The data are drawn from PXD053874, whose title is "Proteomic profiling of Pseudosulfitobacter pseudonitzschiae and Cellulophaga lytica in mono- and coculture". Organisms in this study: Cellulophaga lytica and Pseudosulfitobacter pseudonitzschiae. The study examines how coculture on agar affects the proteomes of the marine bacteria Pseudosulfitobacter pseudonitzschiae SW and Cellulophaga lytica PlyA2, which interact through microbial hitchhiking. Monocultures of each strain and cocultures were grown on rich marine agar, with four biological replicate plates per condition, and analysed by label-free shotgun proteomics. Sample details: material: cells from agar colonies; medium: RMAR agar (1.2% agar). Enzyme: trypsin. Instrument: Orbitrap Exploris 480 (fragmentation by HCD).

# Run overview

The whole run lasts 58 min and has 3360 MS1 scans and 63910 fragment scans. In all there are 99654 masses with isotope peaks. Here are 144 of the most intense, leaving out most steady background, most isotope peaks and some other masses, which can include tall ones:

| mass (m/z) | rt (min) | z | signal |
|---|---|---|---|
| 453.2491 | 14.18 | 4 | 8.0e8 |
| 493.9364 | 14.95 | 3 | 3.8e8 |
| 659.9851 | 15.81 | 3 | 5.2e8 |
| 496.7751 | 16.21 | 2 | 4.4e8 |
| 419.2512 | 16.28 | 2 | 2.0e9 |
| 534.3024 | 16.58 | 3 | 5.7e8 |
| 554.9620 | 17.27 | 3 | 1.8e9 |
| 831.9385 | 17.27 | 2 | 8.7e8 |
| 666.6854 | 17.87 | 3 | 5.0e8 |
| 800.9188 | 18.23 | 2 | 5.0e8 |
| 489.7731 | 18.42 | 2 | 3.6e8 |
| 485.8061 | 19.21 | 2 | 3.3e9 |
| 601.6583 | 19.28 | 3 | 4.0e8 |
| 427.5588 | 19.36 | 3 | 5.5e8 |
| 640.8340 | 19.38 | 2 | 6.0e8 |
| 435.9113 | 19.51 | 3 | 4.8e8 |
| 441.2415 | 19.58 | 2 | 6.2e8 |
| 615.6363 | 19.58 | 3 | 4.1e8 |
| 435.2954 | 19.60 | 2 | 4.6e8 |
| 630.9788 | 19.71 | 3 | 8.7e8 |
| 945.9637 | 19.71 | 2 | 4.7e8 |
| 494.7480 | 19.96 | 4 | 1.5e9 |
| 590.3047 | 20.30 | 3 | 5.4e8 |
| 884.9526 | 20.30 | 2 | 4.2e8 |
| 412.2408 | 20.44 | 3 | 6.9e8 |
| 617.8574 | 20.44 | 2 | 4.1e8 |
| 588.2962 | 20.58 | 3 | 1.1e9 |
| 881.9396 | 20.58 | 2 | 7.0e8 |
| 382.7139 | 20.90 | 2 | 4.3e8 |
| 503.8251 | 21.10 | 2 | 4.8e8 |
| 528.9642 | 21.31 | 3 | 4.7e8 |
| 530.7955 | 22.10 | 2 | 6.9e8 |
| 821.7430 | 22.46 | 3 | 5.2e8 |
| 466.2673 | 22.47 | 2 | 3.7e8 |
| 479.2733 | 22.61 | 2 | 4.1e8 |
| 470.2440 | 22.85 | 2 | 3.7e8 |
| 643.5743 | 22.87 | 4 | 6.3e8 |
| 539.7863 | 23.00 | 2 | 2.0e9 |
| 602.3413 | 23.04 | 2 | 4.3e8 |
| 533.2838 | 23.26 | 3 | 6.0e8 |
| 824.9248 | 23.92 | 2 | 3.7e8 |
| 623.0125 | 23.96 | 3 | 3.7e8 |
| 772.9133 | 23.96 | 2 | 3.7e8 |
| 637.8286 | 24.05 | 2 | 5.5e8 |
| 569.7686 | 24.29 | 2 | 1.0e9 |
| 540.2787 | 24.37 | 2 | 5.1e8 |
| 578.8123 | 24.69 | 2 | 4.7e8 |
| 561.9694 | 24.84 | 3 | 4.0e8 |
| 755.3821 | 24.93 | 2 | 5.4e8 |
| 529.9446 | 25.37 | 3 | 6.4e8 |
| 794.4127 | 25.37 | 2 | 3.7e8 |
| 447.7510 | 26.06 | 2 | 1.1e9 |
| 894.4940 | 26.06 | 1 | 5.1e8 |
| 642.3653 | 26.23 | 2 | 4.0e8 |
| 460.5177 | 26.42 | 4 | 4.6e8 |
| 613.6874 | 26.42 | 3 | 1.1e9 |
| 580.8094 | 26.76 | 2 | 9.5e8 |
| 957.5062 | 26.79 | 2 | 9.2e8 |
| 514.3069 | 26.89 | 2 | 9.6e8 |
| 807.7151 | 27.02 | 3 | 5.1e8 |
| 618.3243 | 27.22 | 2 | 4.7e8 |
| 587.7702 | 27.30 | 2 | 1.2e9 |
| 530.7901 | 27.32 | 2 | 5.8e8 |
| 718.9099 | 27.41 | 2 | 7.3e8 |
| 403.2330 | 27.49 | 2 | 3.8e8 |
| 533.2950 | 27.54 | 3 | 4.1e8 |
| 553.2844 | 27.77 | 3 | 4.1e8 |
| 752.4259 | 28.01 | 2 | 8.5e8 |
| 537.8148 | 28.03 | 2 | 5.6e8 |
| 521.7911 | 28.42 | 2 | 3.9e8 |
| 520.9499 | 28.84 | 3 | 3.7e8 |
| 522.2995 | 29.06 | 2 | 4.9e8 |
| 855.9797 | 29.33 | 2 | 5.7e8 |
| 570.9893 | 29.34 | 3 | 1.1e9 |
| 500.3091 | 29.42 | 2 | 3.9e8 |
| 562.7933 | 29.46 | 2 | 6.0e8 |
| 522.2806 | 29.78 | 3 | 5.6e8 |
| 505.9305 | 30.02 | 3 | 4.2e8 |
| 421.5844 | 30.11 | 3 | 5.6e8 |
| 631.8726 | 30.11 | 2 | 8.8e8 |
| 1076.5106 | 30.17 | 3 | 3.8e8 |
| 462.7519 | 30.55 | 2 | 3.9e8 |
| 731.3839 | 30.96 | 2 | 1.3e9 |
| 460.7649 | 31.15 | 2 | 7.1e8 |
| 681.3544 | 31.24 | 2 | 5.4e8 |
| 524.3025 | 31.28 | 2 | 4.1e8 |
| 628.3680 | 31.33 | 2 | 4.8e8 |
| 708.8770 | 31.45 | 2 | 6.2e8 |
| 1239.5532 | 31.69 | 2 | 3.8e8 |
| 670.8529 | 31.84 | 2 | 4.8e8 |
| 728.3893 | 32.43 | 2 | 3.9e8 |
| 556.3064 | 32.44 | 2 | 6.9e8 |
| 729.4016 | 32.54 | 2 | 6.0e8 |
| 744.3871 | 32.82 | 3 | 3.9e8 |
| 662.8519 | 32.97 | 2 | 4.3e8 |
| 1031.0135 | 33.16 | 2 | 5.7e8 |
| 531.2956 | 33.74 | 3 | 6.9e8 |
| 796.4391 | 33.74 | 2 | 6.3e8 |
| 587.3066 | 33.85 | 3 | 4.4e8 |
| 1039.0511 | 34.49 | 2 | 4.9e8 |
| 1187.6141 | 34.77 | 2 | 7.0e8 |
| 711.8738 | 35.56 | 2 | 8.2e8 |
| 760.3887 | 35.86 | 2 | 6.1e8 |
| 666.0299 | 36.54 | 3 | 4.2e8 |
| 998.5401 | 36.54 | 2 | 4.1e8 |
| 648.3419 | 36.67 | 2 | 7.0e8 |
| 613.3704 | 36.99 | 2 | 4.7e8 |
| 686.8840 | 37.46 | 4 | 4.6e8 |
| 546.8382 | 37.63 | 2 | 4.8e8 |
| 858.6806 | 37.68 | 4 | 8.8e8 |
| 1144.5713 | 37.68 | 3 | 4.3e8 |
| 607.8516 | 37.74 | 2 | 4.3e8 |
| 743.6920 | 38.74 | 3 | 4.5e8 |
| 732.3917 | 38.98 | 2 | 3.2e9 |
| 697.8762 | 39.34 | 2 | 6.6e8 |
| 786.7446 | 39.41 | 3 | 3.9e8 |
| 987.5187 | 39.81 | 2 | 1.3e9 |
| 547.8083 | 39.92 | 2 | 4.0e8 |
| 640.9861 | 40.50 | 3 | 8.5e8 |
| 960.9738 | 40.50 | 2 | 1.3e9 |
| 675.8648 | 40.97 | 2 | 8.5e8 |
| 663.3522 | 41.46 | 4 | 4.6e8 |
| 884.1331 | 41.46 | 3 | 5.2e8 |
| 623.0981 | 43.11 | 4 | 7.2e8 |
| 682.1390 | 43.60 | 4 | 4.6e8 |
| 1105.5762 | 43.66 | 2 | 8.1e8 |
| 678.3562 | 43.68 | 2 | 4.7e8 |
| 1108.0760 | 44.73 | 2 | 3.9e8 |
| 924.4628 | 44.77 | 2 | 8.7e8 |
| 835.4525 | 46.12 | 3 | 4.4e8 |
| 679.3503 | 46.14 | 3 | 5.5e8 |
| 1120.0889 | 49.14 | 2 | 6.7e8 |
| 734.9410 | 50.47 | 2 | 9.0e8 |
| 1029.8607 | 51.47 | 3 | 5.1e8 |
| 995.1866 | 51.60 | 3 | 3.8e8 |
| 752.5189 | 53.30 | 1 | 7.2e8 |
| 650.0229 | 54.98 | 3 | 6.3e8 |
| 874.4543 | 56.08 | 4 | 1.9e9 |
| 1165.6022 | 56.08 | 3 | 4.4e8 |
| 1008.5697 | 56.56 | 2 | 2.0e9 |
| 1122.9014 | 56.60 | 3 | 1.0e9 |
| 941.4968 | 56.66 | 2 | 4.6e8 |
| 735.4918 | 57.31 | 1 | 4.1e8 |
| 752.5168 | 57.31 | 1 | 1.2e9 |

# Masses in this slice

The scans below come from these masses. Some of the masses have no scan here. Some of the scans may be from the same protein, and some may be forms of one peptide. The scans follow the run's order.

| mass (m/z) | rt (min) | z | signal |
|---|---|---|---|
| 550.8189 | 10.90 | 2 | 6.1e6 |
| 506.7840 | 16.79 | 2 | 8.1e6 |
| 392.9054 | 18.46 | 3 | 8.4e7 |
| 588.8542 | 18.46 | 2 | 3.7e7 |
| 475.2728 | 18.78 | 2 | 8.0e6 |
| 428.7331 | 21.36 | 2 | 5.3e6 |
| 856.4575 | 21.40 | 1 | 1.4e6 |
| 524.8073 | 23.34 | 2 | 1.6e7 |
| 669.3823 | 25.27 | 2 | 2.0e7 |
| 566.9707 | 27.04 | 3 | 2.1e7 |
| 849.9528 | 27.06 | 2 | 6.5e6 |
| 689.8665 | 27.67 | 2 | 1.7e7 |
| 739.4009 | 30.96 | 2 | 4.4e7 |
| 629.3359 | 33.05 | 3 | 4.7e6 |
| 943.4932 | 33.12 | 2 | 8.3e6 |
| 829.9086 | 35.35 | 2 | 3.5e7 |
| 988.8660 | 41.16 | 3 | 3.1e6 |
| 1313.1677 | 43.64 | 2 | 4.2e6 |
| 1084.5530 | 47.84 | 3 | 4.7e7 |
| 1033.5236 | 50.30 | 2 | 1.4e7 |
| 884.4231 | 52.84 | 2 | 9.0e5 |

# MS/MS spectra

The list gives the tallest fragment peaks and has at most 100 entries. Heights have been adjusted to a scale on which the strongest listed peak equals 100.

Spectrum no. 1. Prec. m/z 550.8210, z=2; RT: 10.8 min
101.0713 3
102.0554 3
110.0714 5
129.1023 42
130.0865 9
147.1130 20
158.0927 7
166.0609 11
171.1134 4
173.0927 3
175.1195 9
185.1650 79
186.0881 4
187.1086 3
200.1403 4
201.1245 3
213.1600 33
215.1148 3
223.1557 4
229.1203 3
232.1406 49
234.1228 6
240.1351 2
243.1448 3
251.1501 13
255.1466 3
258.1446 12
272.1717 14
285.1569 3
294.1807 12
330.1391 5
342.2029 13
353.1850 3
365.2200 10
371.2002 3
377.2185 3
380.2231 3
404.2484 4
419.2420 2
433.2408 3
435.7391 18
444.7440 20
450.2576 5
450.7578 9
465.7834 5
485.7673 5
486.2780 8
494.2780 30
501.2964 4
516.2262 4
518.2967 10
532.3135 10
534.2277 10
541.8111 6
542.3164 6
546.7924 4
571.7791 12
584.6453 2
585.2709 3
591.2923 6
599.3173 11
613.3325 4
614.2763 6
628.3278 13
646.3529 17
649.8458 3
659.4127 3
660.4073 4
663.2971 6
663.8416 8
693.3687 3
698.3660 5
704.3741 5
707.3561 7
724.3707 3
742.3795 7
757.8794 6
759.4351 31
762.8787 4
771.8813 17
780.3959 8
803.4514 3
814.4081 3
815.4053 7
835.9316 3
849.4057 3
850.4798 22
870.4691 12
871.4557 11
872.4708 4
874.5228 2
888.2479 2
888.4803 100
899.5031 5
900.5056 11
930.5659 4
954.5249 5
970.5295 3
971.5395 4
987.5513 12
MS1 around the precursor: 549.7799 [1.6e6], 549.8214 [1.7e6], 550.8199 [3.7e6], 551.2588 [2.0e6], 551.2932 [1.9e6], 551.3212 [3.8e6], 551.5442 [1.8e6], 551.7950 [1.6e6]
Peak labels:
147.1130	y1 +K
404.2484	y3 +KE
518.2967	y4 +N
646.3529	y5 +Q
759.4351	y6 +L
380.2231	y6++
888.4803	y7 +E
444.7440	y7++
987.5513	y8 +V
494.2780	y8++
213.1600	b2 +LV
342.2029	b3 +E
954.5249	b8
129.1023	y1-H2O
130.0865	y1-NH3
258.1446	y2-H2O
870.4691	y7-H2O
871.4557	y7-NH3
435.7391	y7-H2O++
970.5295	y8-NH3
485.7673	y8-NH3++
185.1650	a2
541.8111	parent-H2O++
201.1245	internal VE-CO
229.1203	internal VE
243.1448	internal NK
101.0713	imm Q
102.0554	imm E
542.3164	parent-H2O++ 13C
Rank 1: LVELQNKEK (confidence 0.99)
Source protein: Uncharacterized protein (Celly_3105, F0RDW7)

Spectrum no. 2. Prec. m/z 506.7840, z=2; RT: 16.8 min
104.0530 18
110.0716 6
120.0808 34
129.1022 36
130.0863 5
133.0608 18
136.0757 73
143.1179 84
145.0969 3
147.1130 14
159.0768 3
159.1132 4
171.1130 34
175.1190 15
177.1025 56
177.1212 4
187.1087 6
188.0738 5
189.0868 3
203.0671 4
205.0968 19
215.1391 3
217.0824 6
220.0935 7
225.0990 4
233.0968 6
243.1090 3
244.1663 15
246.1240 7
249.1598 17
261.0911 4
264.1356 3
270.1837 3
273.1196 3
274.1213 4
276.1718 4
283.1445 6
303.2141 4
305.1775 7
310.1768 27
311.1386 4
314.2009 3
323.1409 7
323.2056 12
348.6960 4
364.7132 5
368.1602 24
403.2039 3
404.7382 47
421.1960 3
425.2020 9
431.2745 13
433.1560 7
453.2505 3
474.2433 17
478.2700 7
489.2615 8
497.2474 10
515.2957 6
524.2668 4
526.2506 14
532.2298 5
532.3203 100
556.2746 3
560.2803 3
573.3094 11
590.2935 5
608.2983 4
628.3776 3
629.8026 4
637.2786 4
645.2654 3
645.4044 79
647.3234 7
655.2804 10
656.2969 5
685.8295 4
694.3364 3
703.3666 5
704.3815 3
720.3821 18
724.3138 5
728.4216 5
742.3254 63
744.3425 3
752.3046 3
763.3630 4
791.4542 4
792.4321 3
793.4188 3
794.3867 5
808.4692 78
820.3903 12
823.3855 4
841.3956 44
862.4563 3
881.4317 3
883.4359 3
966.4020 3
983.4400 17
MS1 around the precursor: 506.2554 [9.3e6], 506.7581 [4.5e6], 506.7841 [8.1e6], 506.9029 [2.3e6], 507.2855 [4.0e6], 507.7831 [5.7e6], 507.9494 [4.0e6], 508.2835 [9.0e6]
Peak labels:
175.1190	y1 +R
303.2141	y2 +K
431.2745	y3 +Q
532.3203	y4 +T
645.4044	y5 +I
323.2056	y5++
808.4692	y6 +Y
404.7382	y6++
478.2700	y7++ +F
205.0968	b2 +GF
368.1602	b3 +Y
515.2957	y4-NH3
628.3776	y5-NH3
314.2009	y5-H2O++
177.1025	a2
215.1391	internal IT
283.1445	internal FY-CO
311.1386	internal FY
120.0808	imm F
136.0757	imm Y
Rank 1: GFYITQKR (confidence 0.99)
Source protein: Uncharacterized protein (Celly_3105, F0RDW7)

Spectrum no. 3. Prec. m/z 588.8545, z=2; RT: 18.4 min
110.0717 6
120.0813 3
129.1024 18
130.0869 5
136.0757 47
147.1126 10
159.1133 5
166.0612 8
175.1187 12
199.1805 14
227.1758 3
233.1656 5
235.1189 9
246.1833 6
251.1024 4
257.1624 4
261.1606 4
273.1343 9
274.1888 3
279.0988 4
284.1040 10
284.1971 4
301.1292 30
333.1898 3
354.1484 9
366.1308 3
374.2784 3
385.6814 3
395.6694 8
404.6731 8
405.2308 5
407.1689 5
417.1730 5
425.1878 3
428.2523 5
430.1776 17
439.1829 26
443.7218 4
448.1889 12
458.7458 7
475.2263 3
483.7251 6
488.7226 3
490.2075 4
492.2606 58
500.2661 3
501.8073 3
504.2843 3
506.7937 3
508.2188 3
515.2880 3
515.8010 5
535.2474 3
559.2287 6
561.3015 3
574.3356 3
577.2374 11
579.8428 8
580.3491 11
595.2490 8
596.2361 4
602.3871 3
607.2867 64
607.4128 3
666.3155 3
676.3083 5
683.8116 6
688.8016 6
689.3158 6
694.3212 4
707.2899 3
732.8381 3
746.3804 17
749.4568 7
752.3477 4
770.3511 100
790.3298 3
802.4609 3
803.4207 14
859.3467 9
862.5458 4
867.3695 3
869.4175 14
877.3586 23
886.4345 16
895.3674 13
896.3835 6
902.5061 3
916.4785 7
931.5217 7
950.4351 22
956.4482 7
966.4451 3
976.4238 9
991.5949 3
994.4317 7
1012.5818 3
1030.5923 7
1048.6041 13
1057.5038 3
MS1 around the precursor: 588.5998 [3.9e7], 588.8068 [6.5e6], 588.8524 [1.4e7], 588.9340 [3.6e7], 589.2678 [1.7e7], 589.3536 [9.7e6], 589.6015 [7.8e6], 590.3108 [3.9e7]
Peak labels:
147.1126	y1 +K
246.1833	y2 +V
374.2784	y3 +K
602.3871	y5 +LD
749.4568	y6 +F
862.5458	y7 +I
991.5949	y8 +E
1048.6041	y9 +G
428.2523	b4
803.4207	b7 +FLD
931.5217	b8 +K
1030.5923	b9 +V
515.8010	b9++
129.1024	y1-H2O
130.0869	y1-NH3
1012.5818	b9-H2O
506.7937	b9-H2O++
579.8428	parent-H2O++
580.3491	parent-NH3++
120.0813	imm F
Rank 1: KGEIFLDKVK (confidence 0.90)
Source protein: Uncharacterized protein (Celly_3105, F0RDW7)
Looks chimeric with: YHPHGDTSVYDSMVR (3+, m/z 588.60): y1 175.1187, y2 274.1888, b2 301.1292, y3 405.2308, y4 492.2606, y5 607.2867, b6 707.2899, y6 770.3511, y7 869.4175, b8 895.3674, y8 956.4482, y9 1057.5038

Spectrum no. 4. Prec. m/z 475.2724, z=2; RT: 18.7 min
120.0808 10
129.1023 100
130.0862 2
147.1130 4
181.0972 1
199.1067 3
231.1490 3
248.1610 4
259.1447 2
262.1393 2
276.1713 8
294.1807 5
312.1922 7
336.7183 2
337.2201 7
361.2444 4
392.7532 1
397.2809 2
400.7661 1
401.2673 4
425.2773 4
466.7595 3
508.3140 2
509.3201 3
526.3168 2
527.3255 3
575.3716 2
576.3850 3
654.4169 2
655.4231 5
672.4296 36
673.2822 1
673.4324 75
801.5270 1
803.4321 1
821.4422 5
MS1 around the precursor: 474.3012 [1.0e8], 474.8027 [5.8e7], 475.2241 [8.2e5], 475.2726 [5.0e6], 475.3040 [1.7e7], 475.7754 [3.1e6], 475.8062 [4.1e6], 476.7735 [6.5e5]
Relative to scan 3, the neutral mass is about 227.16 Da lighter. The peaks in common include that scan's b7 and y1. Shifted by that mass: that scan's y9 to 821.4422 (y7 here).
Peak labels:
147.1130	y1 +K
262.1393	y2 +D
821.4422	y7
803.4321	b7
129.1023	y1-H2O
130.0862	y1-NH3
466.7595	parent-NH3++
120.0808	imm F
Rank 1: KGEIFLDK (confidence 0.90)
Source protein: Uncharacterized protein (Celly_3105, F0RDW7)

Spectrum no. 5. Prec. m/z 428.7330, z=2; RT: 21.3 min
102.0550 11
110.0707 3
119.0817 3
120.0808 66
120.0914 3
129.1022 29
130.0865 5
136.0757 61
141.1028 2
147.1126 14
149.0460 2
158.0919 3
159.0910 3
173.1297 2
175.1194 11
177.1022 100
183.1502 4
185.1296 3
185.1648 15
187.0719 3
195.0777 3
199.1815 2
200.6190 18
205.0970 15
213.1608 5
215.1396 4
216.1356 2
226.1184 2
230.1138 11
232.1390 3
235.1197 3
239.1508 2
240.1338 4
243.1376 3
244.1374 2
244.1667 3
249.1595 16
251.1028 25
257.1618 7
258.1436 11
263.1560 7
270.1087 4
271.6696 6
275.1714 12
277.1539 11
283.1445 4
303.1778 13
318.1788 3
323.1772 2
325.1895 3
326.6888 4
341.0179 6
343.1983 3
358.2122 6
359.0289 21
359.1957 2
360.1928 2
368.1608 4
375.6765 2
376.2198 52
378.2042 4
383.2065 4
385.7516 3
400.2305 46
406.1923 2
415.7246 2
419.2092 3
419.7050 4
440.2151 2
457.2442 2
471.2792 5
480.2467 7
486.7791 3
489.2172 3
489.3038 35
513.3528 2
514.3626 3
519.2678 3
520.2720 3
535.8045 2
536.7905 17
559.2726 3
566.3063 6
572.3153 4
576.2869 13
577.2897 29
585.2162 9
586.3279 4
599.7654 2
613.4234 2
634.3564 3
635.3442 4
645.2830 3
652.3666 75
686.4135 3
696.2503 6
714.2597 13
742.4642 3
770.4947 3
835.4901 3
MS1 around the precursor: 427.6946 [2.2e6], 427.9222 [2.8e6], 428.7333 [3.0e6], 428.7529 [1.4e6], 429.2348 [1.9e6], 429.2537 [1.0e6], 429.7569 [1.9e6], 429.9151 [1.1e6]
Compared with scan 2, the neutral mass is about 156.10 Da lighter. Shared peaks include scan 2's b2 and b3. Moved by the same mass: that scan's y2 to 147.1126 (y1 here), y3 to 275.1714 (y2 here), y4 to 376.2198 (y3 here), y5 to 489.3038 (y4 here), y6 to 652.3666 (y5 here).
Peak labels:
147.1126	y1 +K
275.1714	y2 +Q
376.2198	y3 +T
489.3038	y4 +I
652.3666	y5 +Y
326.6888	y5++
205.0970	b2 +GF
368.1608	b3 +Y
129.1022	y1-H2O
130.0865	y1-NH3
257.1618	y2-H2O
258.1436	y2-NH3
358.2122	y3-H2O
359.1957	y3-NH3
634.3564	y5-H2O
635.3442	y5-NH3
177.1022	a2
215.1396	internal IT
230.1138	internal TQ
249.1595	internal YI-CO
277.1539	internal YI
325.1895	internal ITQ-H2O
343.1983	internal ITQ
360.1928	internal YIT-H2O
378.2042	internal YIT
120.0808	imm F
136.0757	imm Y
Rank 1: GFYITQK (confidence 0.99)
Source protein: Uncharacterized protein (Celly_3105, F0RDW7)

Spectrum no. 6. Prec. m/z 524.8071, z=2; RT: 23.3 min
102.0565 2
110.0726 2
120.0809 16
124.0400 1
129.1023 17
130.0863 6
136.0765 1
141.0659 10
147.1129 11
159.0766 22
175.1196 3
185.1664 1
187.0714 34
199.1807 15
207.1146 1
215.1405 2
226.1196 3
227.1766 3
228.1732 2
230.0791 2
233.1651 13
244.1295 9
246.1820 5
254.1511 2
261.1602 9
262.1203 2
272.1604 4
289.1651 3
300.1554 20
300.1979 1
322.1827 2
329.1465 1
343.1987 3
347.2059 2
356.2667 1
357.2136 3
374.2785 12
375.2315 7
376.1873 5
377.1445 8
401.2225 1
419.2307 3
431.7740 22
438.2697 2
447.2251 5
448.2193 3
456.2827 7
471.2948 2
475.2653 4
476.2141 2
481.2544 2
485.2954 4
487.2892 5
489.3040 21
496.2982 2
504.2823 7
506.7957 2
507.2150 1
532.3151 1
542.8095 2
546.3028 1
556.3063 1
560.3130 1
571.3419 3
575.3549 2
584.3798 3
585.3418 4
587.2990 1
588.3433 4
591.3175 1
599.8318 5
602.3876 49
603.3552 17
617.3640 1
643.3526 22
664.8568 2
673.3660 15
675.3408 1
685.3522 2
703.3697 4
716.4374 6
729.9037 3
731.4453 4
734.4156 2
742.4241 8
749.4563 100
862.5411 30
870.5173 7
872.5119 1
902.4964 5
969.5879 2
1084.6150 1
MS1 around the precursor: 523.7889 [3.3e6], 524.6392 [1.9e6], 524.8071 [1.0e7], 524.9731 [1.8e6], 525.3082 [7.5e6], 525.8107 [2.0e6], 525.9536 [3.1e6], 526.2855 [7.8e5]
Relative to scan 3, this peptide measures about 128.09 Da lighter. Shared peaks include that scan's y1, y2, y3, y5, y6 and y7. Shifted by that mass: that scan's b4 to 300.1554 (b3 here), b7 to 675.3408 (b6 here), b9 to 902.4964 (b8 here).
Peak labels:
147.1129	y1 +K
246.1820	y2 +V
374.2785	y3 +K
489.3040	y4 +D
602.3876	y5 +L
749.4563	y6 +F
375.2315	y6++
862.5411	y7 +I
431.7740	y7++
496.2982	y8++ +E
187.0714	b2 +GE
300.1554	b3 +I
447.2251	b4 +F
560.3130	b5 +L
675.3408	b6 +D
902.4964	b8 +KV
129.1023	y1-H2O
130.0863	y1-NH3
228.1732	y2-H2O
356.2667	y3-H2O
471.2948	y4-H2O
584.3798	y5-H2O
731.4453	y6-H2O
487.2892	y8-H2O++
159.0766	a2
272.1604	a3
419.2307	a4
532.3151	a5
233.1651	internal IF-CO
244.1295	internal DK
261.1602	internal IF
343.1987	internal DKV
357.2136	internal LDK
376.1873	internal FLD
456.2827	internal LDKV
504.2823	internal FLDK
102.0565	imm E
120.0809	imm F
Rank 1: GEIFLDKVK (confidence 0.99)
Source protein: Uncharacterized protein (Celly_3105, F0RDW7)

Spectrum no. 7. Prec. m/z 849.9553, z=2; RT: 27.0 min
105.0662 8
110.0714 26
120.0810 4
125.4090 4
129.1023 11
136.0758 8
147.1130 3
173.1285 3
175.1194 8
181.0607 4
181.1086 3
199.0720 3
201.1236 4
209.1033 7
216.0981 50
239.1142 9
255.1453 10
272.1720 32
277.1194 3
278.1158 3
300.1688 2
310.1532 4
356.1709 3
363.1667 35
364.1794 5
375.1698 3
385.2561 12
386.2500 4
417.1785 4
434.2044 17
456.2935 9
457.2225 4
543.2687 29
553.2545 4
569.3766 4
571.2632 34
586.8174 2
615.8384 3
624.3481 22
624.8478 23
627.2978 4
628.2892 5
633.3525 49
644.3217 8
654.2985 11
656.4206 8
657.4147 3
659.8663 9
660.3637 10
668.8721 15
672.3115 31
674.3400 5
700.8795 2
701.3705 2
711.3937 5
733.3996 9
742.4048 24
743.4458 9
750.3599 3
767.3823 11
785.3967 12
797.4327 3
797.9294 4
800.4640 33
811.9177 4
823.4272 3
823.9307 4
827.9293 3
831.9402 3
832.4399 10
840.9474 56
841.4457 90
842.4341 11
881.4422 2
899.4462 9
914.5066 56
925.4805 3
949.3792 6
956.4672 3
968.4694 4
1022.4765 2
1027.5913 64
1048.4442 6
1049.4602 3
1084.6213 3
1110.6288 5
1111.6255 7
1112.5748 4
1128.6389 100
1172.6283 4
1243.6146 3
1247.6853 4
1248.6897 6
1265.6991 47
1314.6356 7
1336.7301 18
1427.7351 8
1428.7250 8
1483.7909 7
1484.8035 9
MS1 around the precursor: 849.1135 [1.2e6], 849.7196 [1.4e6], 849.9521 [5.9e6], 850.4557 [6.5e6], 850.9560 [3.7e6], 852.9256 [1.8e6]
Peak labels:
175.1194	y1 +R
272.1720	y2 +P
385.2561	y3 +L
456.2935	y4 +A
569.3766	y5 +L
743.4458	y7 +SS
800.4640	y8 +G
914.5066	y9 +N
1027.5913	y10 +L
1128.6389	y11 +T
1265.6991	y12 +H
633.3525	y12++
1336.7301	y13 +A
668.8721	y13++
1483.7909	y14 +F
742.4048	y14++
216.0981	b2 +SQ
363.1667	b3 +F
434.2044	b4 +A
571.2632	b5 +H
672.3115	b6 +T
785.3967	b7 +L
899.4462	b8 +N
956.4672	b9 +G
1243.6146	b12 +SSL
1314.6356	b13 +A
1427.7351	b14 +L
255.1453	y2-NH3
1110.6288	y11-H2O
1247.6853	y12-H2O
624.3481	y12-H2O++
659.8663	y13-H2O++
660.3637	y13-NH3++
733.3996	y14-H2O++
797.4327	y15-H2O++
797.9294	y15-NH3++
199.0720	b2-NH3
417.1785	b4-NH3
553.2545	b5-H2O
654.2985	b6-H2O
767.3823	b7-H2O
543.2687	a5
840.9474	parent-H2O++
841.4457	parent-NH3++
173.1285	internal SL-CO
181.1086	internal AH-CO
201.1236	internal SL
209.1033	internal AH
239.1142	internal HT
310.1532	internal AHT
356.1709	internal FAH
457.2225	internal FAHT
110.0714	imm H
120.0810	imm F
624.8478	y12-H2O++ 13C
1111.6255	y11-H2O 13C
1248.6897	y12-H2O 13C
1484.8035	y14 13C
Rank 1: SQFAHTLNGSSLALPR (confidence 0.99)
Source protein: Serine--tRNA ligase (Celly_1767, F0RBG9)

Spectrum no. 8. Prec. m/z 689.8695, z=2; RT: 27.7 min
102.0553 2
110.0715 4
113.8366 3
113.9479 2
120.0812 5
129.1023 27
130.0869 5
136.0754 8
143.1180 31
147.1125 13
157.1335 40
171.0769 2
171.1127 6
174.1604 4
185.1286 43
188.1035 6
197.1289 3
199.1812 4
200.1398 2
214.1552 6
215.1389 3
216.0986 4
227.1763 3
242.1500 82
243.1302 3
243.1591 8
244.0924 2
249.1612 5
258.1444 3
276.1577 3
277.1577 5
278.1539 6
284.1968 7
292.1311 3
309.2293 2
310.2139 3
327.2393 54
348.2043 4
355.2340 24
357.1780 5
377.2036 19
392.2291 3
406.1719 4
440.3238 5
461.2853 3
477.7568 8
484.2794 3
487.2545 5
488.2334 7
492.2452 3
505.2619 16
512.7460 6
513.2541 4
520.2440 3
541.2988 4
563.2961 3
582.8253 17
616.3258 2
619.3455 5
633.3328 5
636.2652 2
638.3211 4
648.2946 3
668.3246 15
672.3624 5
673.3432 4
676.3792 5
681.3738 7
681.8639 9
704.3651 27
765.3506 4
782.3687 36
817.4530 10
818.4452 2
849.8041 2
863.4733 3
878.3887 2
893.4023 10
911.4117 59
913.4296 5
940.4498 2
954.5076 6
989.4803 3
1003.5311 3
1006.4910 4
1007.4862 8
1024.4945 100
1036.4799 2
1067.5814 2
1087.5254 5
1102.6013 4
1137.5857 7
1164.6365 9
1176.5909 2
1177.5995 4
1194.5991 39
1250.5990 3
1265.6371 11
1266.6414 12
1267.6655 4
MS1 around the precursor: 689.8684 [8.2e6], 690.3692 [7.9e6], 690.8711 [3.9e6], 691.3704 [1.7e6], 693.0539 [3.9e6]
Peak labels:
147.1125	y1 +K
276.1577	y2 +E
377.2036	y3 +T
505.2619	y4 +Q
668.3246	y5 +Y
782.3687	y6 +N
911.4117	y7 +E
1024.4945	y8 +L
512.7460	y8++
1137.5857	y9 +I
1194.5991	y10 +G
1265.6371	y11 +A
185.1286	b2 +LA
242.1500	b3 +G
355.2340	b4 +I
129.1023	y1-H2O
130.0869	y1-NH3
258.1444	y2-H2O
487.2545	y4-H2O
488.2334	y4-NH3
893.4023	y7-H2O
1006.4910	y8-H2O
1176.5909	y10-H2O
157.1335	a2
214.1552	a3
327.2393	a4
143.1180	internal GI-CO
171.1127	internal GI
199.1812	internal IL-CO
216.0986	internal EN-CO
227.1763	internal IL
244.0924	internal EN
284.1968	internal GIL
292.1311	internal YQ
357.1780	internal LEN
406.1719	internal NYQ
520.2440	internal LENY
102.0553	imm E
136.0754	imm Y
1266.6414	y11 13C
Rank 1: LAGILENYQTEK (confidence 0.99)
Source protein: Serine--tRNA ligase (Celly_1767, F0RBG9)

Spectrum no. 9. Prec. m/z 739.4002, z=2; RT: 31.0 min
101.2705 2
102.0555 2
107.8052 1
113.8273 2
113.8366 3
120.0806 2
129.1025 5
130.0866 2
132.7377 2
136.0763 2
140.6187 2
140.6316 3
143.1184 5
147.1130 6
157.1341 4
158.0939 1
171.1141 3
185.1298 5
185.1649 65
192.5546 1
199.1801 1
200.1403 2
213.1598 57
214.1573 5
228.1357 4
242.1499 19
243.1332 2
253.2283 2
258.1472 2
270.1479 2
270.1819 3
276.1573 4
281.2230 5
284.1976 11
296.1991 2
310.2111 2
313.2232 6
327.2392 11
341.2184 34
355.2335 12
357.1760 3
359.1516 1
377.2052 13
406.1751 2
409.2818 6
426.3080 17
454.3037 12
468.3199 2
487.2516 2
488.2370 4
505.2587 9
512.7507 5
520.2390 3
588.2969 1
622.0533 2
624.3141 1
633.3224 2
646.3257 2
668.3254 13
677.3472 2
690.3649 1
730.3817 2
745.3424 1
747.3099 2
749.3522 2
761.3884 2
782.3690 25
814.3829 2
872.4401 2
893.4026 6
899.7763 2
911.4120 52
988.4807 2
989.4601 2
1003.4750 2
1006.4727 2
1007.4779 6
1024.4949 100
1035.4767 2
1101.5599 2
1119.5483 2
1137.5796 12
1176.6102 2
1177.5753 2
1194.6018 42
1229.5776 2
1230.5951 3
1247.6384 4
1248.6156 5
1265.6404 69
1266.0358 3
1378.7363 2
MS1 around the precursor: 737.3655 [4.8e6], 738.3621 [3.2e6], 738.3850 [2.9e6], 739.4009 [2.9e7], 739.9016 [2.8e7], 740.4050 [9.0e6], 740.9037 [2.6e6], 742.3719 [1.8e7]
Against scan 8, the neutral mass is about 99.06 Da heavier. Recurring here: scan 8's y5, y6, y7, y8, y8++, y9, y10 and y11. Shifted by that mass: scan 8's b2 to 284.1976 (b3 here), b3 to 341.2184 (b4 here), b4 to 454.3037 (b5 here).
Peak labels:
147.1130	y1 +K
276.1573	y2 +E
377.2052	y3 +T
505.2587	y4 +Q
668.3254	y5 +Y
782.3690	y6 +N
911.4120	y7 +E
1024.4949	y8 +L
512.7507	y8++
1137.5796	y9 +I
1194.6018	y10 +G
1265.6404	y11 +A
633.3224	y11++
213.1598	b2 +VL
284.1976	b3 +A
341.2184	b4 +G
454.3037	b5 +I
129.1025	y1-H2O
130.0866	y1-NH3
258.1472	y2-H2O
487.2516	y4-H2O
488.2370	y4-NH3
893.4026	y7-H2O
1007.4779	y8-NH3
1177.5753	y10-NH3
1247.6384	y11-H2O
1248.6156	y11-NH3
624.3141	y11-H2O++
185.1649	a2
313.2232	a4
426.3080	a5
143.1184	internal GI-CO
157.1341	internal LA-CO
171.1141	internal GI
185.1298	internal LA
242.1499	internal LAG
243.1332	internal LE
355.2335	internal LAGI
357.1760	internal LEN
406.1751	internal NYQ
520.2390	internal LENY
102.0555	imm E
136.0763	imm Y
Rank 1: VLAGILENYQTEK (confidence 0.99)
Source protein: Serine--tRNA ligase (Celly_1767, F0RBG9)

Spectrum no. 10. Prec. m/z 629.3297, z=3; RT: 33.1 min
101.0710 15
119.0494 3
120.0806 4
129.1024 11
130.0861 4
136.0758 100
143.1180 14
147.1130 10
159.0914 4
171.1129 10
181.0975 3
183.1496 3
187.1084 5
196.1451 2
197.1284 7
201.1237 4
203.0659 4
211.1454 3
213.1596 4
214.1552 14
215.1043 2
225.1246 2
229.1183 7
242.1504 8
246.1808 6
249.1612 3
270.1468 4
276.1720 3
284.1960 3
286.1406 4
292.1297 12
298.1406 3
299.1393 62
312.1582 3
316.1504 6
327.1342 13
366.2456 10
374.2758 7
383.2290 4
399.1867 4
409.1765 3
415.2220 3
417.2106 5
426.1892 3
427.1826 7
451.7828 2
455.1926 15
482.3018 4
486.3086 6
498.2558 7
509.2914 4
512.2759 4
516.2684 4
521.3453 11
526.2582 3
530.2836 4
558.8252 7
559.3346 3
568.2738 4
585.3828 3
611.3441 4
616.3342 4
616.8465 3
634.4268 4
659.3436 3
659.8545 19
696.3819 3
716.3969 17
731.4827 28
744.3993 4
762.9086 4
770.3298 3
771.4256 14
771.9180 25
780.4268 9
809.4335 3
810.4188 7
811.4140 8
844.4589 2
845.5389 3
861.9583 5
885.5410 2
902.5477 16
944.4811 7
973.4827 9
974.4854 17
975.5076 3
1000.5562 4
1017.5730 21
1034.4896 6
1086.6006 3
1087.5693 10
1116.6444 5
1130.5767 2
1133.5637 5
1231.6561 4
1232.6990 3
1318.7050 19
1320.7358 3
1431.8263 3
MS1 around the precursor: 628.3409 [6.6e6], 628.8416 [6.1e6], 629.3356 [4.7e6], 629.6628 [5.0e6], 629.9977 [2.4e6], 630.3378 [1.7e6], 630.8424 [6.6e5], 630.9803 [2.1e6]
Peak labels:
147.1130	y1 +K
246.1808	y2 +V
374.2758	y3 +K
521.3453	y4 +F
634.4268	y5 +L
731.4827	y6 +P
366.2456	y6++
902.5477	y8 +GN
1017.5730	y9 +D
509.2914	y9++
1116.6444	y10 +V
558.8252	y10++
616.3342	y11++ +N[Deamidated]
1318.7050	y12 +S
659.8545	y12++
716.3969	y13++ +I
780.4268	y14++ +Q
861.9583	y15++ +Y
327.1342	b2 +YY
455.1926	b3 +Q
568.2738	b4 +I
770.3298	b6 +SN[Deamidated]
129.1024	y1-H2O
130.0861	y1-NH3
1000.5562	y9-NH3
771.4256	y14-H2O++
771.9180	y14-NH3++
299.1393	a2
183.1496	internal PL-CO
187.1084	internal N[Deamidated]V-CO
201.1237	internal IS
203.0659	internal SN[Deamidated]
211.1454	internal PL
214.1552	internal QI-CO
215.1043	internal N[Deamidated]V
242.1504	internal QI
276.1720	internal FK
292.1297	internal YQ
298.1406	internal ISN[Deamidated]-H2O
316.1504	internal ISN[Deamidated]
415.2220	internal ISN[Deamidated]V
486.3086	internal PLFK
101.0710	imm Q
120.0806	imm F
136.0758	imm Y
Rank 1: YYQISN[Deamidated]VDGNPLFKVK (confidence 0.99)
Source protein: Uncharacterized protein (Celly_3105, F0RDW7)

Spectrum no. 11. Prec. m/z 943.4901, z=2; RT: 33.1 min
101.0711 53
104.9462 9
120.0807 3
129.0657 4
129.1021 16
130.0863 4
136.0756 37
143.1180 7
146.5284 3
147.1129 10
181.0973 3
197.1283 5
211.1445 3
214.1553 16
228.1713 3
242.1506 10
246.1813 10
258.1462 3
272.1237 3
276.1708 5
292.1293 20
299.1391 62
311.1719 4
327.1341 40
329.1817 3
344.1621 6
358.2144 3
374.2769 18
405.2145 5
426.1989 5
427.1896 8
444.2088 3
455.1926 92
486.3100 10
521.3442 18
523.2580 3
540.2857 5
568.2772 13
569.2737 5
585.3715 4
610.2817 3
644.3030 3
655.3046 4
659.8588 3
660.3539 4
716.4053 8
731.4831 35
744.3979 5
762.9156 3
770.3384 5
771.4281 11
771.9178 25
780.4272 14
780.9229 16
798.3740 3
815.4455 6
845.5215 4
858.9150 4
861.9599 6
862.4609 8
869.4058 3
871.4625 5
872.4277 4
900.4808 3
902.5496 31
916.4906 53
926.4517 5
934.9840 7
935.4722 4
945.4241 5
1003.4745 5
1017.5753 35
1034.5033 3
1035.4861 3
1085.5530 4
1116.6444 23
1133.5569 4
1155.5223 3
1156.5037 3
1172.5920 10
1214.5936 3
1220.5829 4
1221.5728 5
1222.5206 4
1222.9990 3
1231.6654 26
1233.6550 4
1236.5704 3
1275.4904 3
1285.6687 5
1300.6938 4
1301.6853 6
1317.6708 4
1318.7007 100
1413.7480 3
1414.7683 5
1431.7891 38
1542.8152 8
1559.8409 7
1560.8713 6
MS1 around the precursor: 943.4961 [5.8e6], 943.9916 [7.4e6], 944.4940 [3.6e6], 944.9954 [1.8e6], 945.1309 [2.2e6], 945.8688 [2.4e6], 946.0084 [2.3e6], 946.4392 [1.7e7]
The same neutral mass as scan 10, in a different charge state and at about the same time. Recurring here: that scan's y8, y9, y10, y12, y12++, y13++, y14++ and y15++.
Peak labels:
147.1129	y1 +K
246.1813	y2 +V
374.2769	y3 +K
521.3442	y4 +F
731.4831	y6 +PL
845.5215	y7 +N
902.5496	y8 +G
1017.5753	y9 +D
1116.6444	y10 +V
1231.6654	y11 +N[Deamidated]
1318.7007	y12 +S
659.8588	y12++
1431.7891	y13 +I
716.4053	y13++
1559.8409	y14 +Q
780.4272	y14++
861.9599	y15++ +Y
327.1341	b2 +YY
455.1926	b3 +Q
568.2772	b4 +I
655.3046	b5 +S
770.3384	b6 +N[Deamidated]
869.4058	b7 +V
129.1021	y1-H2O
130.0863	y1-NH3
228.1713	y2-H2O
1300.6938	y12-H2O
1301.6853	y12-NH3
1414.7683	y13-NH3
1542.8152	y14-NH3
771.4281	y14-H2O++
771.9178	y14-NH3++
299.1391	a2
540.2857	a4
934.9840	parent-NH3++
211.1445	internal PL
214.1553	internal QI-CO
242.1506	internal QI
272.1237	internal VDG
276.1708	internal FK
292.1293	internal YQ
311.1719	internal QIS-H2O
329.1817	internal QIS
358.2144	internal PLF
405.2145	internal YQI
444.2088	internal QISN[Deamidated]
486.3100	internal PLFK
101.0711	imm Q
120.0807	imm F
136.0756	imm Y
780.9229	y14++ 13C
862.4609	y15++ 13C
Rank 1: YYQISN[Deamidated]VDGNPLFKVK (confidence 0.99)
Source protein: Uncharacterized protein (Celly_3105, F0RDW7)

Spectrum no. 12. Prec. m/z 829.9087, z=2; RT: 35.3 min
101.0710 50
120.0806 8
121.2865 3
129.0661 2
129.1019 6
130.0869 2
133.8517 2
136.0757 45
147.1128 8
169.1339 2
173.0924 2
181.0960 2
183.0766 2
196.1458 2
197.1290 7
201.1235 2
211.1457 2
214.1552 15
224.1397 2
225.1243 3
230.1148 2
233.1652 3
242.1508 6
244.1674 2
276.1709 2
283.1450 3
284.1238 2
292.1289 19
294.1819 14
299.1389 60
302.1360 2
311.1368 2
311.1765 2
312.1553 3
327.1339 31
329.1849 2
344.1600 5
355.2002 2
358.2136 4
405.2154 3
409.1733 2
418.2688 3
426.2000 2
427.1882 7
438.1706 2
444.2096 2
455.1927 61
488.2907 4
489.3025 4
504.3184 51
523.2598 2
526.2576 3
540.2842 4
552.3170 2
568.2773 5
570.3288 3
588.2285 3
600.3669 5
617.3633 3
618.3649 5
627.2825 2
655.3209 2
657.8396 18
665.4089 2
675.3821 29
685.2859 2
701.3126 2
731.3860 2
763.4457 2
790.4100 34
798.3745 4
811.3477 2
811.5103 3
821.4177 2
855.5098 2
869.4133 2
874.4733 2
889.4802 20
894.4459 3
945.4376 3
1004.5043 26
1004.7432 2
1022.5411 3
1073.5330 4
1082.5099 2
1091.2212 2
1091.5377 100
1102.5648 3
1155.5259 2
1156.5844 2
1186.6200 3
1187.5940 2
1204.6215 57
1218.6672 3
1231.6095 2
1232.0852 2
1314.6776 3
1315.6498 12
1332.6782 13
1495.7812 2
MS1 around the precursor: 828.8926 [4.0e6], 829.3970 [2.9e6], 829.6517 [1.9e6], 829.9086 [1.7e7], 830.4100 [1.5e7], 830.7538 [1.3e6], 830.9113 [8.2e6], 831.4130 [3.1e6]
Against scan 11, the neutral mass is about 227.16 Da lighter. The peaks in common include that scan's b2, b3, b4 and y1. Moved by the same mass: that scan's y4 to 294.1819 (y2 here), y6 to 504.3184 (y4 here), y7 to 618.3649 (y5 here), y8 to 675.3821 (y6 here), y9 to 790.4100 (y7 here).
Peak labels:
147.1128	y1 +K
294.1819	y2 +F
504.3184	y4 +PL
618.3649	y5 +N
675.3821	y6 +G
790.4100	y7 +D
889.4802	y8 +V
1004.5043	y9 +N[Deamidated]
1091.5377	y10 +S
1204.6215	y11 +I
1332.6782	y12 +Q
327.1339	b2 +YY
455.1927	b3 +Q
568.2773	b4 +I
129.1019	y1-H2O
130.0869	y1-NH3
276.1709	y2-H2O
1073.5330	y10-H2O
1186.6200	y11-H2O
1187.5940	y11-NH3
1314.6776	y12-H2O
1315.6498	y12-NH3
657.8396	y12-H2O++
438.1706	b3-NH3
299.1389	a2
540.2842	a4
201.1235	internal IS
211.1457	internal PL
214.1552	internal QI-CO
242.1508	internal QI
284.1238	internal SN[Deamidated]V-H2O
292.1289	internal YQ
302.1360	internal SN[Deamidated]V
329.1849	internal QIS
358.2136	internal PLF
405.2154	internal YQI
444.2096	internal QISN[Deamidated]
101.0710	imm Q
120.0806	imm F
136.0757	imm Y
Rank 1: YYQISN[Deamidated]VDGNPLFK (confidence 0.99)
Source protein: Uncharacterized protein (Celly_3105, F0RDW7)

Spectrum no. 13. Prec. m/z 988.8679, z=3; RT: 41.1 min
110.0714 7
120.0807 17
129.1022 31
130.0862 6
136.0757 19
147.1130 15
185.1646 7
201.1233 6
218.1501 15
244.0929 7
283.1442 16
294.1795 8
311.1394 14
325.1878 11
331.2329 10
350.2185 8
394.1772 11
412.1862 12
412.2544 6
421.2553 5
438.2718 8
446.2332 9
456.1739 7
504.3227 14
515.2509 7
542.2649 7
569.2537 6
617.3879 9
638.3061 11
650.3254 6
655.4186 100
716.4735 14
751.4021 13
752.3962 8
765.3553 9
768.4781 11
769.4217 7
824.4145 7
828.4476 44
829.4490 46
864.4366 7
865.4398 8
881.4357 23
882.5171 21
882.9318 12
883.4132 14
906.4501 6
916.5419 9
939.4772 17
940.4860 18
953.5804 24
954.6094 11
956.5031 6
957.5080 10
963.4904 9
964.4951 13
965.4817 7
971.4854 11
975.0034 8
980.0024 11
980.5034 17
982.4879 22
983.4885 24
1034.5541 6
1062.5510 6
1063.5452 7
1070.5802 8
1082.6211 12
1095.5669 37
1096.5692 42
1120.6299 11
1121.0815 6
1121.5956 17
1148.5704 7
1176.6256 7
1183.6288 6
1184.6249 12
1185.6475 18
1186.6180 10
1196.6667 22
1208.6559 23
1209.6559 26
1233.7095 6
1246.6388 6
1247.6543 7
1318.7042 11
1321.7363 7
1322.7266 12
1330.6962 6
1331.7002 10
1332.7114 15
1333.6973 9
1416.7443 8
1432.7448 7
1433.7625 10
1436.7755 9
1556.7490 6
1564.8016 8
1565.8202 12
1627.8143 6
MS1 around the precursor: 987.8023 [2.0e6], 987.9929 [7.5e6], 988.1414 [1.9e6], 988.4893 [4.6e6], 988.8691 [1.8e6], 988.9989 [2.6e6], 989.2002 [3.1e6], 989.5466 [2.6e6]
Peak labels:
147.1130	y1 +K
218.1501	y2 +A
331.2329	y3 +I
655.4186	y6 +PNL
953.5804	y9 +ANI
1082.6211	y10 +E
1196.6667	y11 +N
1416.7443	y13 +GY
504.3227	b4
716.4735	b6 +LV
916.5419	b8 +EA
1120.6299	b10 +GF
1233.7095	b11 +L
129.1022	y1-H2O
130.0862	y1-NH3
201.1233	y2-NH3
185.1646	a2
325.1878	internal NIP
412.2544	internal NLIA
438.2718	internal IPNL
120.0807	imm F
136.0757	imm Y
Rank 1: IVKYLVEAGFLNSNGYNEANIPNLIAK (confidence 0.99)
Source protein: Uncharacterized protein (Celly_3105, F0RDW7)
Looks chimeric with: VIHAFYNDDDILMLAVK (2+, m/z 989.01): b3 350.2185, b4 421.2553, y11 1246.6388, y14 1627.8143

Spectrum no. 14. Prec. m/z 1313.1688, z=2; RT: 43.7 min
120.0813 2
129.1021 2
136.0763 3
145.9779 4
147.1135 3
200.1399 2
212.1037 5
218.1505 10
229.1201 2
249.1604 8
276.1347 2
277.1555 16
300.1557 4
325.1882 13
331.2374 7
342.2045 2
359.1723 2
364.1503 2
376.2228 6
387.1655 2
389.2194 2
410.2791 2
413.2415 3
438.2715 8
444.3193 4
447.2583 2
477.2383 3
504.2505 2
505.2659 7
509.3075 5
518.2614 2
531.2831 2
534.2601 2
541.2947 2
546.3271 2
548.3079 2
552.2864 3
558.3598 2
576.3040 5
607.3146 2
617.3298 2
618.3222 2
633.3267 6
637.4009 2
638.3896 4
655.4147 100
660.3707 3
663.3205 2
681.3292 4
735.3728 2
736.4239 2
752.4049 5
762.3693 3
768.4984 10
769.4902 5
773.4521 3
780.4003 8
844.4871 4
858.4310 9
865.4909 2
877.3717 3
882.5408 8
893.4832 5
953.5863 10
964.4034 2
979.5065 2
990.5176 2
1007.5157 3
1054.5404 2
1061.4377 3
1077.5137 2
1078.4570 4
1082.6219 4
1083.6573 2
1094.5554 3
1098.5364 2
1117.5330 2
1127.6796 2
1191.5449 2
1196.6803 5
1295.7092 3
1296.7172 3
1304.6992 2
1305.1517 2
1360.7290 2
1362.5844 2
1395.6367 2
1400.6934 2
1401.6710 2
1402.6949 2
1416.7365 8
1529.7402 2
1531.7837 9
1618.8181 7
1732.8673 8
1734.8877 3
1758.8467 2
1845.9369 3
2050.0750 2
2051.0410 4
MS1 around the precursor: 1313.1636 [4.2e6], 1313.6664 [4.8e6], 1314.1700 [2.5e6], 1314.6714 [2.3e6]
Relative to scan 13, this peptide measures about 339.26 Da lighter. The peaks in common include that scan's y1, y2, y3, y6, y9, y10, y11 and y13.
Peak labels:
147.1135	y1 +K
218.1505	y2 +A
331.2374	y3 +I
444.3193	y4 +L
558.3598	y5 +N
655.4147	y6 +P
768.4984	y7 +I
882.5408	y8 +N
953.5863	y9 +A
1082.6219	y10 +E
1196.6803	y11 +N
1416.7365	y13 +GY
1531.7837	y14 +N[Deamidated]
1618.8181	y15 +S
1732.8673	y16 +N
1845.9369	y17 +L
277.1555	b2 +YL
376.2228	b3 +V
505.2659	b4 +E
576.3040	b5 +A
633.3267	b6 +G
780.4003	b7 +F
893.4832	b8 +L
1007.5157	b9 +N
1094.5554	b10 +S
129.1021	y1-H2O
200.1399	y2-H2O
638.3896	y6-NH3
858.4310	y16-NH3++
1077.5137	b10-NH3
249.1604	a2
548.3079	a5
752.4049	a7
212.1037	internal PN
229.1201	internal VE
276.1347	internal AGF
300.1557	internal VEA
325.1882	internal NIP
342.2045	internal LVE
389.2194	internal AGFL
413.2415	internal LVEA
438.2715	internal IPNL
509.3075	internal PNLIA
120.0813	imm F
136.0763	imm Y
Rank 1: YLVEAGFLNSN[Deamidated]GYNEANIPNLIAK (confidence 0.95)
Source protein: Uncharacterized protein (Celly_3105, F0RDW7)

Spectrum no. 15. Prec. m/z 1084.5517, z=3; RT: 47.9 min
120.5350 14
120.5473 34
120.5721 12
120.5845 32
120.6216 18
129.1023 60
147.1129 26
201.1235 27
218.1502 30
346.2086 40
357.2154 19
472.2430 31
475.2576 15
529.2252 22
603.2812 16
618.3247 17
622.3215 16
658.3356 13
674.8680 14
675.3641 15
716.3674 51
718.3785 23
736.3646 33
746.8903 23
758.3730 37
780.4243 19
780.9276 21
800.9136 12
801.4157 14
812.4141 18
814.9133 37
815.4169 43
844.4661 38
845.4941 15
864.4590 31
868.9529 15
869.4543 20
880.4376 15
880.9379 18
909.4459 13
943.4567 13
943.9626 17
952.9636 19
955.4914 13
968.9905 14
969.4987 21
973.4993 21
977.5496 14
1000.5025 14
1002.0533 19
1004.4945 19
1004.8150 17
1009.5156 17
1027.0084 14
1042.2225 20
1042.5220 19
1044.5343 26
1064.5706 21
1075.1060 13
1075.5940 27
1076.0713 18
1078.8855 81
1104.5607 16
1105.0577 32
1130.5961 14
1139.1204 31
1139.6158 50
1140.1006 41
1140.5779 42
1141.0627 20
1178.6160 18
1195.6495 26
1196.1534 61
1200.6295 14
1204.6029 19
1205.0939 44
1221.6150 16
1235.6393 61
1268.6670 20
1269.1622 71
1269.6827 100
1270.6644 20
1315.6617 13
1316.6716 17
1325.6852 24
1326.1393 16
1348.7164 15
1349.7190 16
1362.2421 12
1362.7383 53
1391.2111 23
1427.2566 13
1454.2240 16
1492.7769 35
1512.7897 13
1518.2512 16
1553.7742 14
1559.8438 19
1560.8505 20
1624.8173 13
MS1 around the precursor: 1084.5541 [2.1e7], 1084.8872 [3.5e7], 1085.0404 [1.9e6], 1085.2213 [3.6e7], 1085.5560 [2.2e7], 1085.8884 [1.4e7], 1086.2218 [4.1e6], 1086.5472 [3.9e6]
Peak labels: -
Rank 1: not identified

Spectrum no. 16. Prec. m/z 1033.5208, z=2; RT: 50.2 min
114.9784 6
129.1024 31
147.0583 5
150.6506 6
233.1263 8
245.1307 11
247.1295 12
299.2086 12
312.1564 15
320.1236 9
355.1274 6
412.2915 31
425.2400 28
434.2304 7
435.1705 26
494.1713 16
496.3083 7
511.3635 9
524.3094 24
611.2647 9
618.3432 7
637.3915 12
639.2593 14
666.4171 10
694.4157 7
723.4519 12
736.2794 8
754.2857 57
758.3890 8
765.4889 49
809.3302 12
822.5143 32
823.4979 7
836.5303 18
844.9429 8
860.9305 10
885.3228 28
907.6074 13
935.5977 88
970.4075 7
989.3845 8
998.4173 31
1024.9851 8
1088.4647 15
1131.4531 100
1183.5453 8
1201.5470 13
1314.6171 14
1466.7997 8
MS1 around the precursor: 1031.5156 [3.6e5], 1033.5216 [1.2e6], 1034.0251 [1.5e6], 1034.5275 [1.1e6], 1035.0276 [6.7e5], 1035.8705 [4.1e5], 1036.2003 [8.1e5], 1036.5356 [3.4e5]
Peak labels:
247.1295	y2 +ID
1131.4531	y9
299.2086	b3 +GIK
412.2915	b4 +I
836.5303	b8
935.5977	b9 +V
844.9429	b15++
907.6074	a9
312.1564	internal PDV
320.1236	internal GFD
425.2400	internal IPDV
435.1705	internal PYC[+71.0371]
494.1713	internal C[+71.0371]GFD
524.3094	internal PDVLV
639.2593	internal PYC[+71.0371]GF
754.2857	internal PYC[+71.0371]GFD
Rank 1: GIKIPDVLVPYC[+71.0371]GFDMID (confidence 0.90)
Source protein: Serine--tRNA ligase (Celly_1767, F0RBG9)

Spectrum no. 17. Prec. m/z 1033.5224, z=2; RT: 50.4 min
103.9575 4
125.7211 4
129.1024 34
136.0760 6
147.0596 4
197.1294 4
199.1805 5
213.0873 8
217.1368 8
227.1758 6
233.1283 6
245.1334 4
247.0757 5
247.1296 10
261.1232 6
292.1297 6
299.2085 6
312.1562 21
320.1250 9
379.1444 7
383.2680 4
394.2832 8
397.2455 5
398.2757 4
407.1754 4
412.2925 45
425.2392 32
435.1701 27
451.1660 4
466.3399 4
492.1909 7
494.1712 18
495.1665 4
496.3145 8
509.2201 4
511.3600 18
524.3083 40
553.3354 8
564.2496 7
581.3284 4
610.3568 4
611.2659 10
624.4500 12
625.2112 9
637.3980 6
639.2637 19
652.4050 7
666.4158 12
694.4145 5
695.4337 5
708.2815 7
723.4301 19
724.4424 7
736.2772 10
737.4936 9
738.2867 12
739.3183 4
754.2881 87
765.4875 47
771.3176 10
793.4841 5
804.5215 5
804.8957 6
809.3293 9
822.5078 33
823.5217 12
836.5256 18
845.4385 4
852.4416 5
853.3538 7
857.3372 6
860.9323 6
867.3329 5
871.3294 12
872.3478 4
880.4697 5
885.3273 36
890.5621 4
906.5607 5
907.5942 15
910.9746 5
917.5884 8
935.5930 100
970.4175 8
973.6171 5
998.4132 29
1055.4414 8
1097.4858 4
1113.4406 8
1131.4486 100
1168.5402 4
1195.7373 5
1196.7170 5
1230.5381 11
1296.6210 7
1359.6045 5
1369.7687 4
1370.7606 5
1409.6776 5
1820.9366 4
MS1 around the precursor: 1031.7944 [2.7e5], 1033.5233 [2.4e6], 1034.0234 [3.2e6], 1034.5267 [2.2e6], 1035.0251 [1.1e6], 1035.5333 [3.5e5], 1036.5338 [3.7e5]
Same precursor as scan 16 and at about the same time. The peaks in common include that scan's b3, b4, b8, b9, y2 and y9.
Peak labels:
247.1296	y2 +ID
871.3294	y7
1131.4486	y9 +PY
299.2085	b3 +GIK
412.2925	b4 +I
836.5256	b8
935.5930	b9 +V
1369.7687	b12 +PYC[+71.0371]
1113.4406	y9-H2O
394.2832	b4-H2O
917.5884	b9-H2O
907.5942	a9
312.1562	internal PDV
320.1250	internal GFD
379.1444	internal C[+71.0371]GF
425.2392	internal IPDV
435.1701	internal PYC[+71.0371]
451.1660	internal GFDM
492.1909	internal PYC[+71.0371]G
494.1712	internal C[+71.0371]GFD
524.3083	internal PDVLV
639.2637	internal PYC[+71.0371]GF
754.2881	internal PYC[+71.0371]GFD
136.0760	imm Y
1370.7606	b12 13C
Rank 1: GIKIPDVLVPYC[+71.0371]GFDMID (confidence 0.90)
Source protein: Serine--tRNA ligase (Celly_1767, F0RBG9)

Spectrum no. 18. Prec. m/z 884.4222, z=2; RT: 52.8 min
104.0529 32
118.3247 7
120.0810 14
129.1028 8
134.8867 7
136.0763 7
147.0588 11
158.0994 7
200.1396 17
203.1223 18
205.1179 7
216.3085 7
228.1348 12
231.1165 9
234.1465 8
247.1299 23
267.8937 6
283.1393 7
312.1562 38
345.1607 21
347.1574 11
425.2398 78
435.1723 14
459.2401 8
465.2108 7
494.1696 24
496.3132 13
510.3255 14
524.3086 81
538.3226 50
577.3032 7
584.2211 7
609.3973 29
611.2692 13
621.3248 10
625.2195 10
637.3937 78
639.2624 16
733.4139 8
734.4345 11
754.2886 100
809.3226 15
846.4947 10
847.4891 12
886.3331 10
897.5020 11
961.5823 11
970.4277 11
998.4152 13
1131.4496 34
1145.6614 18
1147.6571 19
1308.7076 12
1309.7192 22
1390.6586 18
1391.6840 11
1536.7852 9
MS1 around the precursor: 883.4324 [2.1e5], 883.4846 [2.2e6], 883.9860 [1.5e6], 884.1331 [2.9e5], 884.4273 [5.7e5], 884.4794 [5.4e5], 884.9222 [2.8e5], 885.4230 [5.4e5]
Relative to scan 16, the neutral mass is about 298.20 Da lighter. The peaks in common include scan 16's y2 and y9. Moved by the same mass: that scan's b8 to 538.3226 (b5 here), b9 to 637.3937 (b6 here).
Peak labels:
247.1299	y2 +ID
1131.4496	y9
425.2398	b4
538.3226	b5 +L
637.3937	b6 +V
734.4345	b7 +P
897.5020	b8 +Y
1390.6586	b12
510.3255	a5
609.3973	a6
312.1562	internal PDV
435.1723	internal PYC[+71.0371]
494.1696	internal C[+71.0371]GFD
524.3086	internal PDVLV
639.2624	internal PYC[+71.0371]GF
754.2886	internal PYC[+71.0371]GFD
104.0529	imm M
120.0810	imm F
136.0763	imm Y
Rank 1: IPDVLVPYC[+71.0371]GFDMID (confidence 0.90)
Source protein: Serine--tRNA ligase (Celly_1767, F0RBG9)

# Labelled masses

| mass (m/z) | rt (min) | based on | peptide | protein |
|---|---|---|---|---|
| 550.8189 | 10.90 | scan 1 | LVELQNKEK | Uncharacterized protein (F0RDW7) |
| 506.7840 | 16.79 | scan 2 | GFYITQKR | Uncharacterized protein (F0RDW7) |
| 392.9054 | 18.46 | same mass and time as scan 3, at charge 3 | KGEIFLDKVK | Uncharacterized protein (F0RDW7) |
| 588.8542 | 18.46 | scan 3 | KGEIFLDKVK | Uncharacterized protein (F0RDW7) |
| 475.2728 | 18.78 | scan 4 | KGEIFLDK | Uncharacterized protein (F0RDW7) |
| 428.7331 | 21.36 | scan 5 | GFYITQK | Uncharacterized protein (F0RDW7) |
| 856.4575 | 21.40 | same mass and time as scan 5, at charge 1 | GFYITQK | Uncharacterized protein (F0RDW7) |
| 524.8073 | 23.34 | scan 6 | GEIFLDKVK | Uncharacterized protein (F0RDW7) |
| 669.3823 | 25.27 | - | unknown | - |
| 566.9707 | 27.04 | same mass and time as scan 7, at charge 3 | SQFAHTLNGSSLALPR | Serine--tRNA ligase (F0RBG9) |
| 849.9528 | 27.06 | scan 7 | SQFAHTLNGSSLALPR | Serine--tRNA ligase (F0RBG9) |
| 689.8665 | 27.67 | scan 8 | LAGILENYQTEK | Serine--tRNA ligase (F0RBG9) |
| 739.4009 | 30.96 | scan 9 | VLAGILENYQTEK | Serine--tRNA ligase (F0RBG9) |
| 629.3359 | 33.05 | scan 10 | YYQISN[Deamidated]VDGNPLFKVK | Uncharacterized protein (F0RDW7) |
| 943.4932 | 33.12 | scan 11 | YYQISN[Deamidated]VDGNPLFKVK | Uncharacterized protein (F0RDW7) |
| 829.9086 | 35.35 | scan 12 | YYQISN[Deamidated]VDGNPLFK | Uncharacterized protein (F0RDW7) |
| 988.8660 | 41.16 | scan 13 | IVKYLVEAGFLNSNGYNEANIPNLIAK | Uncharacterized protein (F0RDW7) |
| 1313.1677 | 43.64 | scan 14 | YLVEAGFLNSN[Deamidated]GYNEANIPNLIAK | Uncharacterized protein (F0RDW7) |
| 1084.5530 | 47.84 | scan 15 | unknown | - |
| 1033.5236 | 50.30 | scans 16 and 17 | GIKIPDVLVPYC[+71.0371]GFDMID | Serine--tRNA ligase (F0RBG9) |
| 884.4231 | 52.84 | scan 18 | IPDVLVPYC[+71.0371]GFDMID | Serine--tRNA ligase (F0RBG9) |

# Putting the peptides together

- Scans 1, 2, 3, 4, 5, 6, 10, 11, 12, 13 and 14: 10 peptides of Uncharacterized protein (Celly_3105, F0RDW7). These scans cover residues 26-35, 49-64, 99-133 and 141-149 of its 158 residues.
- Scans 7, 8, 9, 16, 17 and 18: 5 peptides of Serine--tRNA ligase (Celly_1767, F0RBG9). These scans cover residues 377-423 of its 423 residues.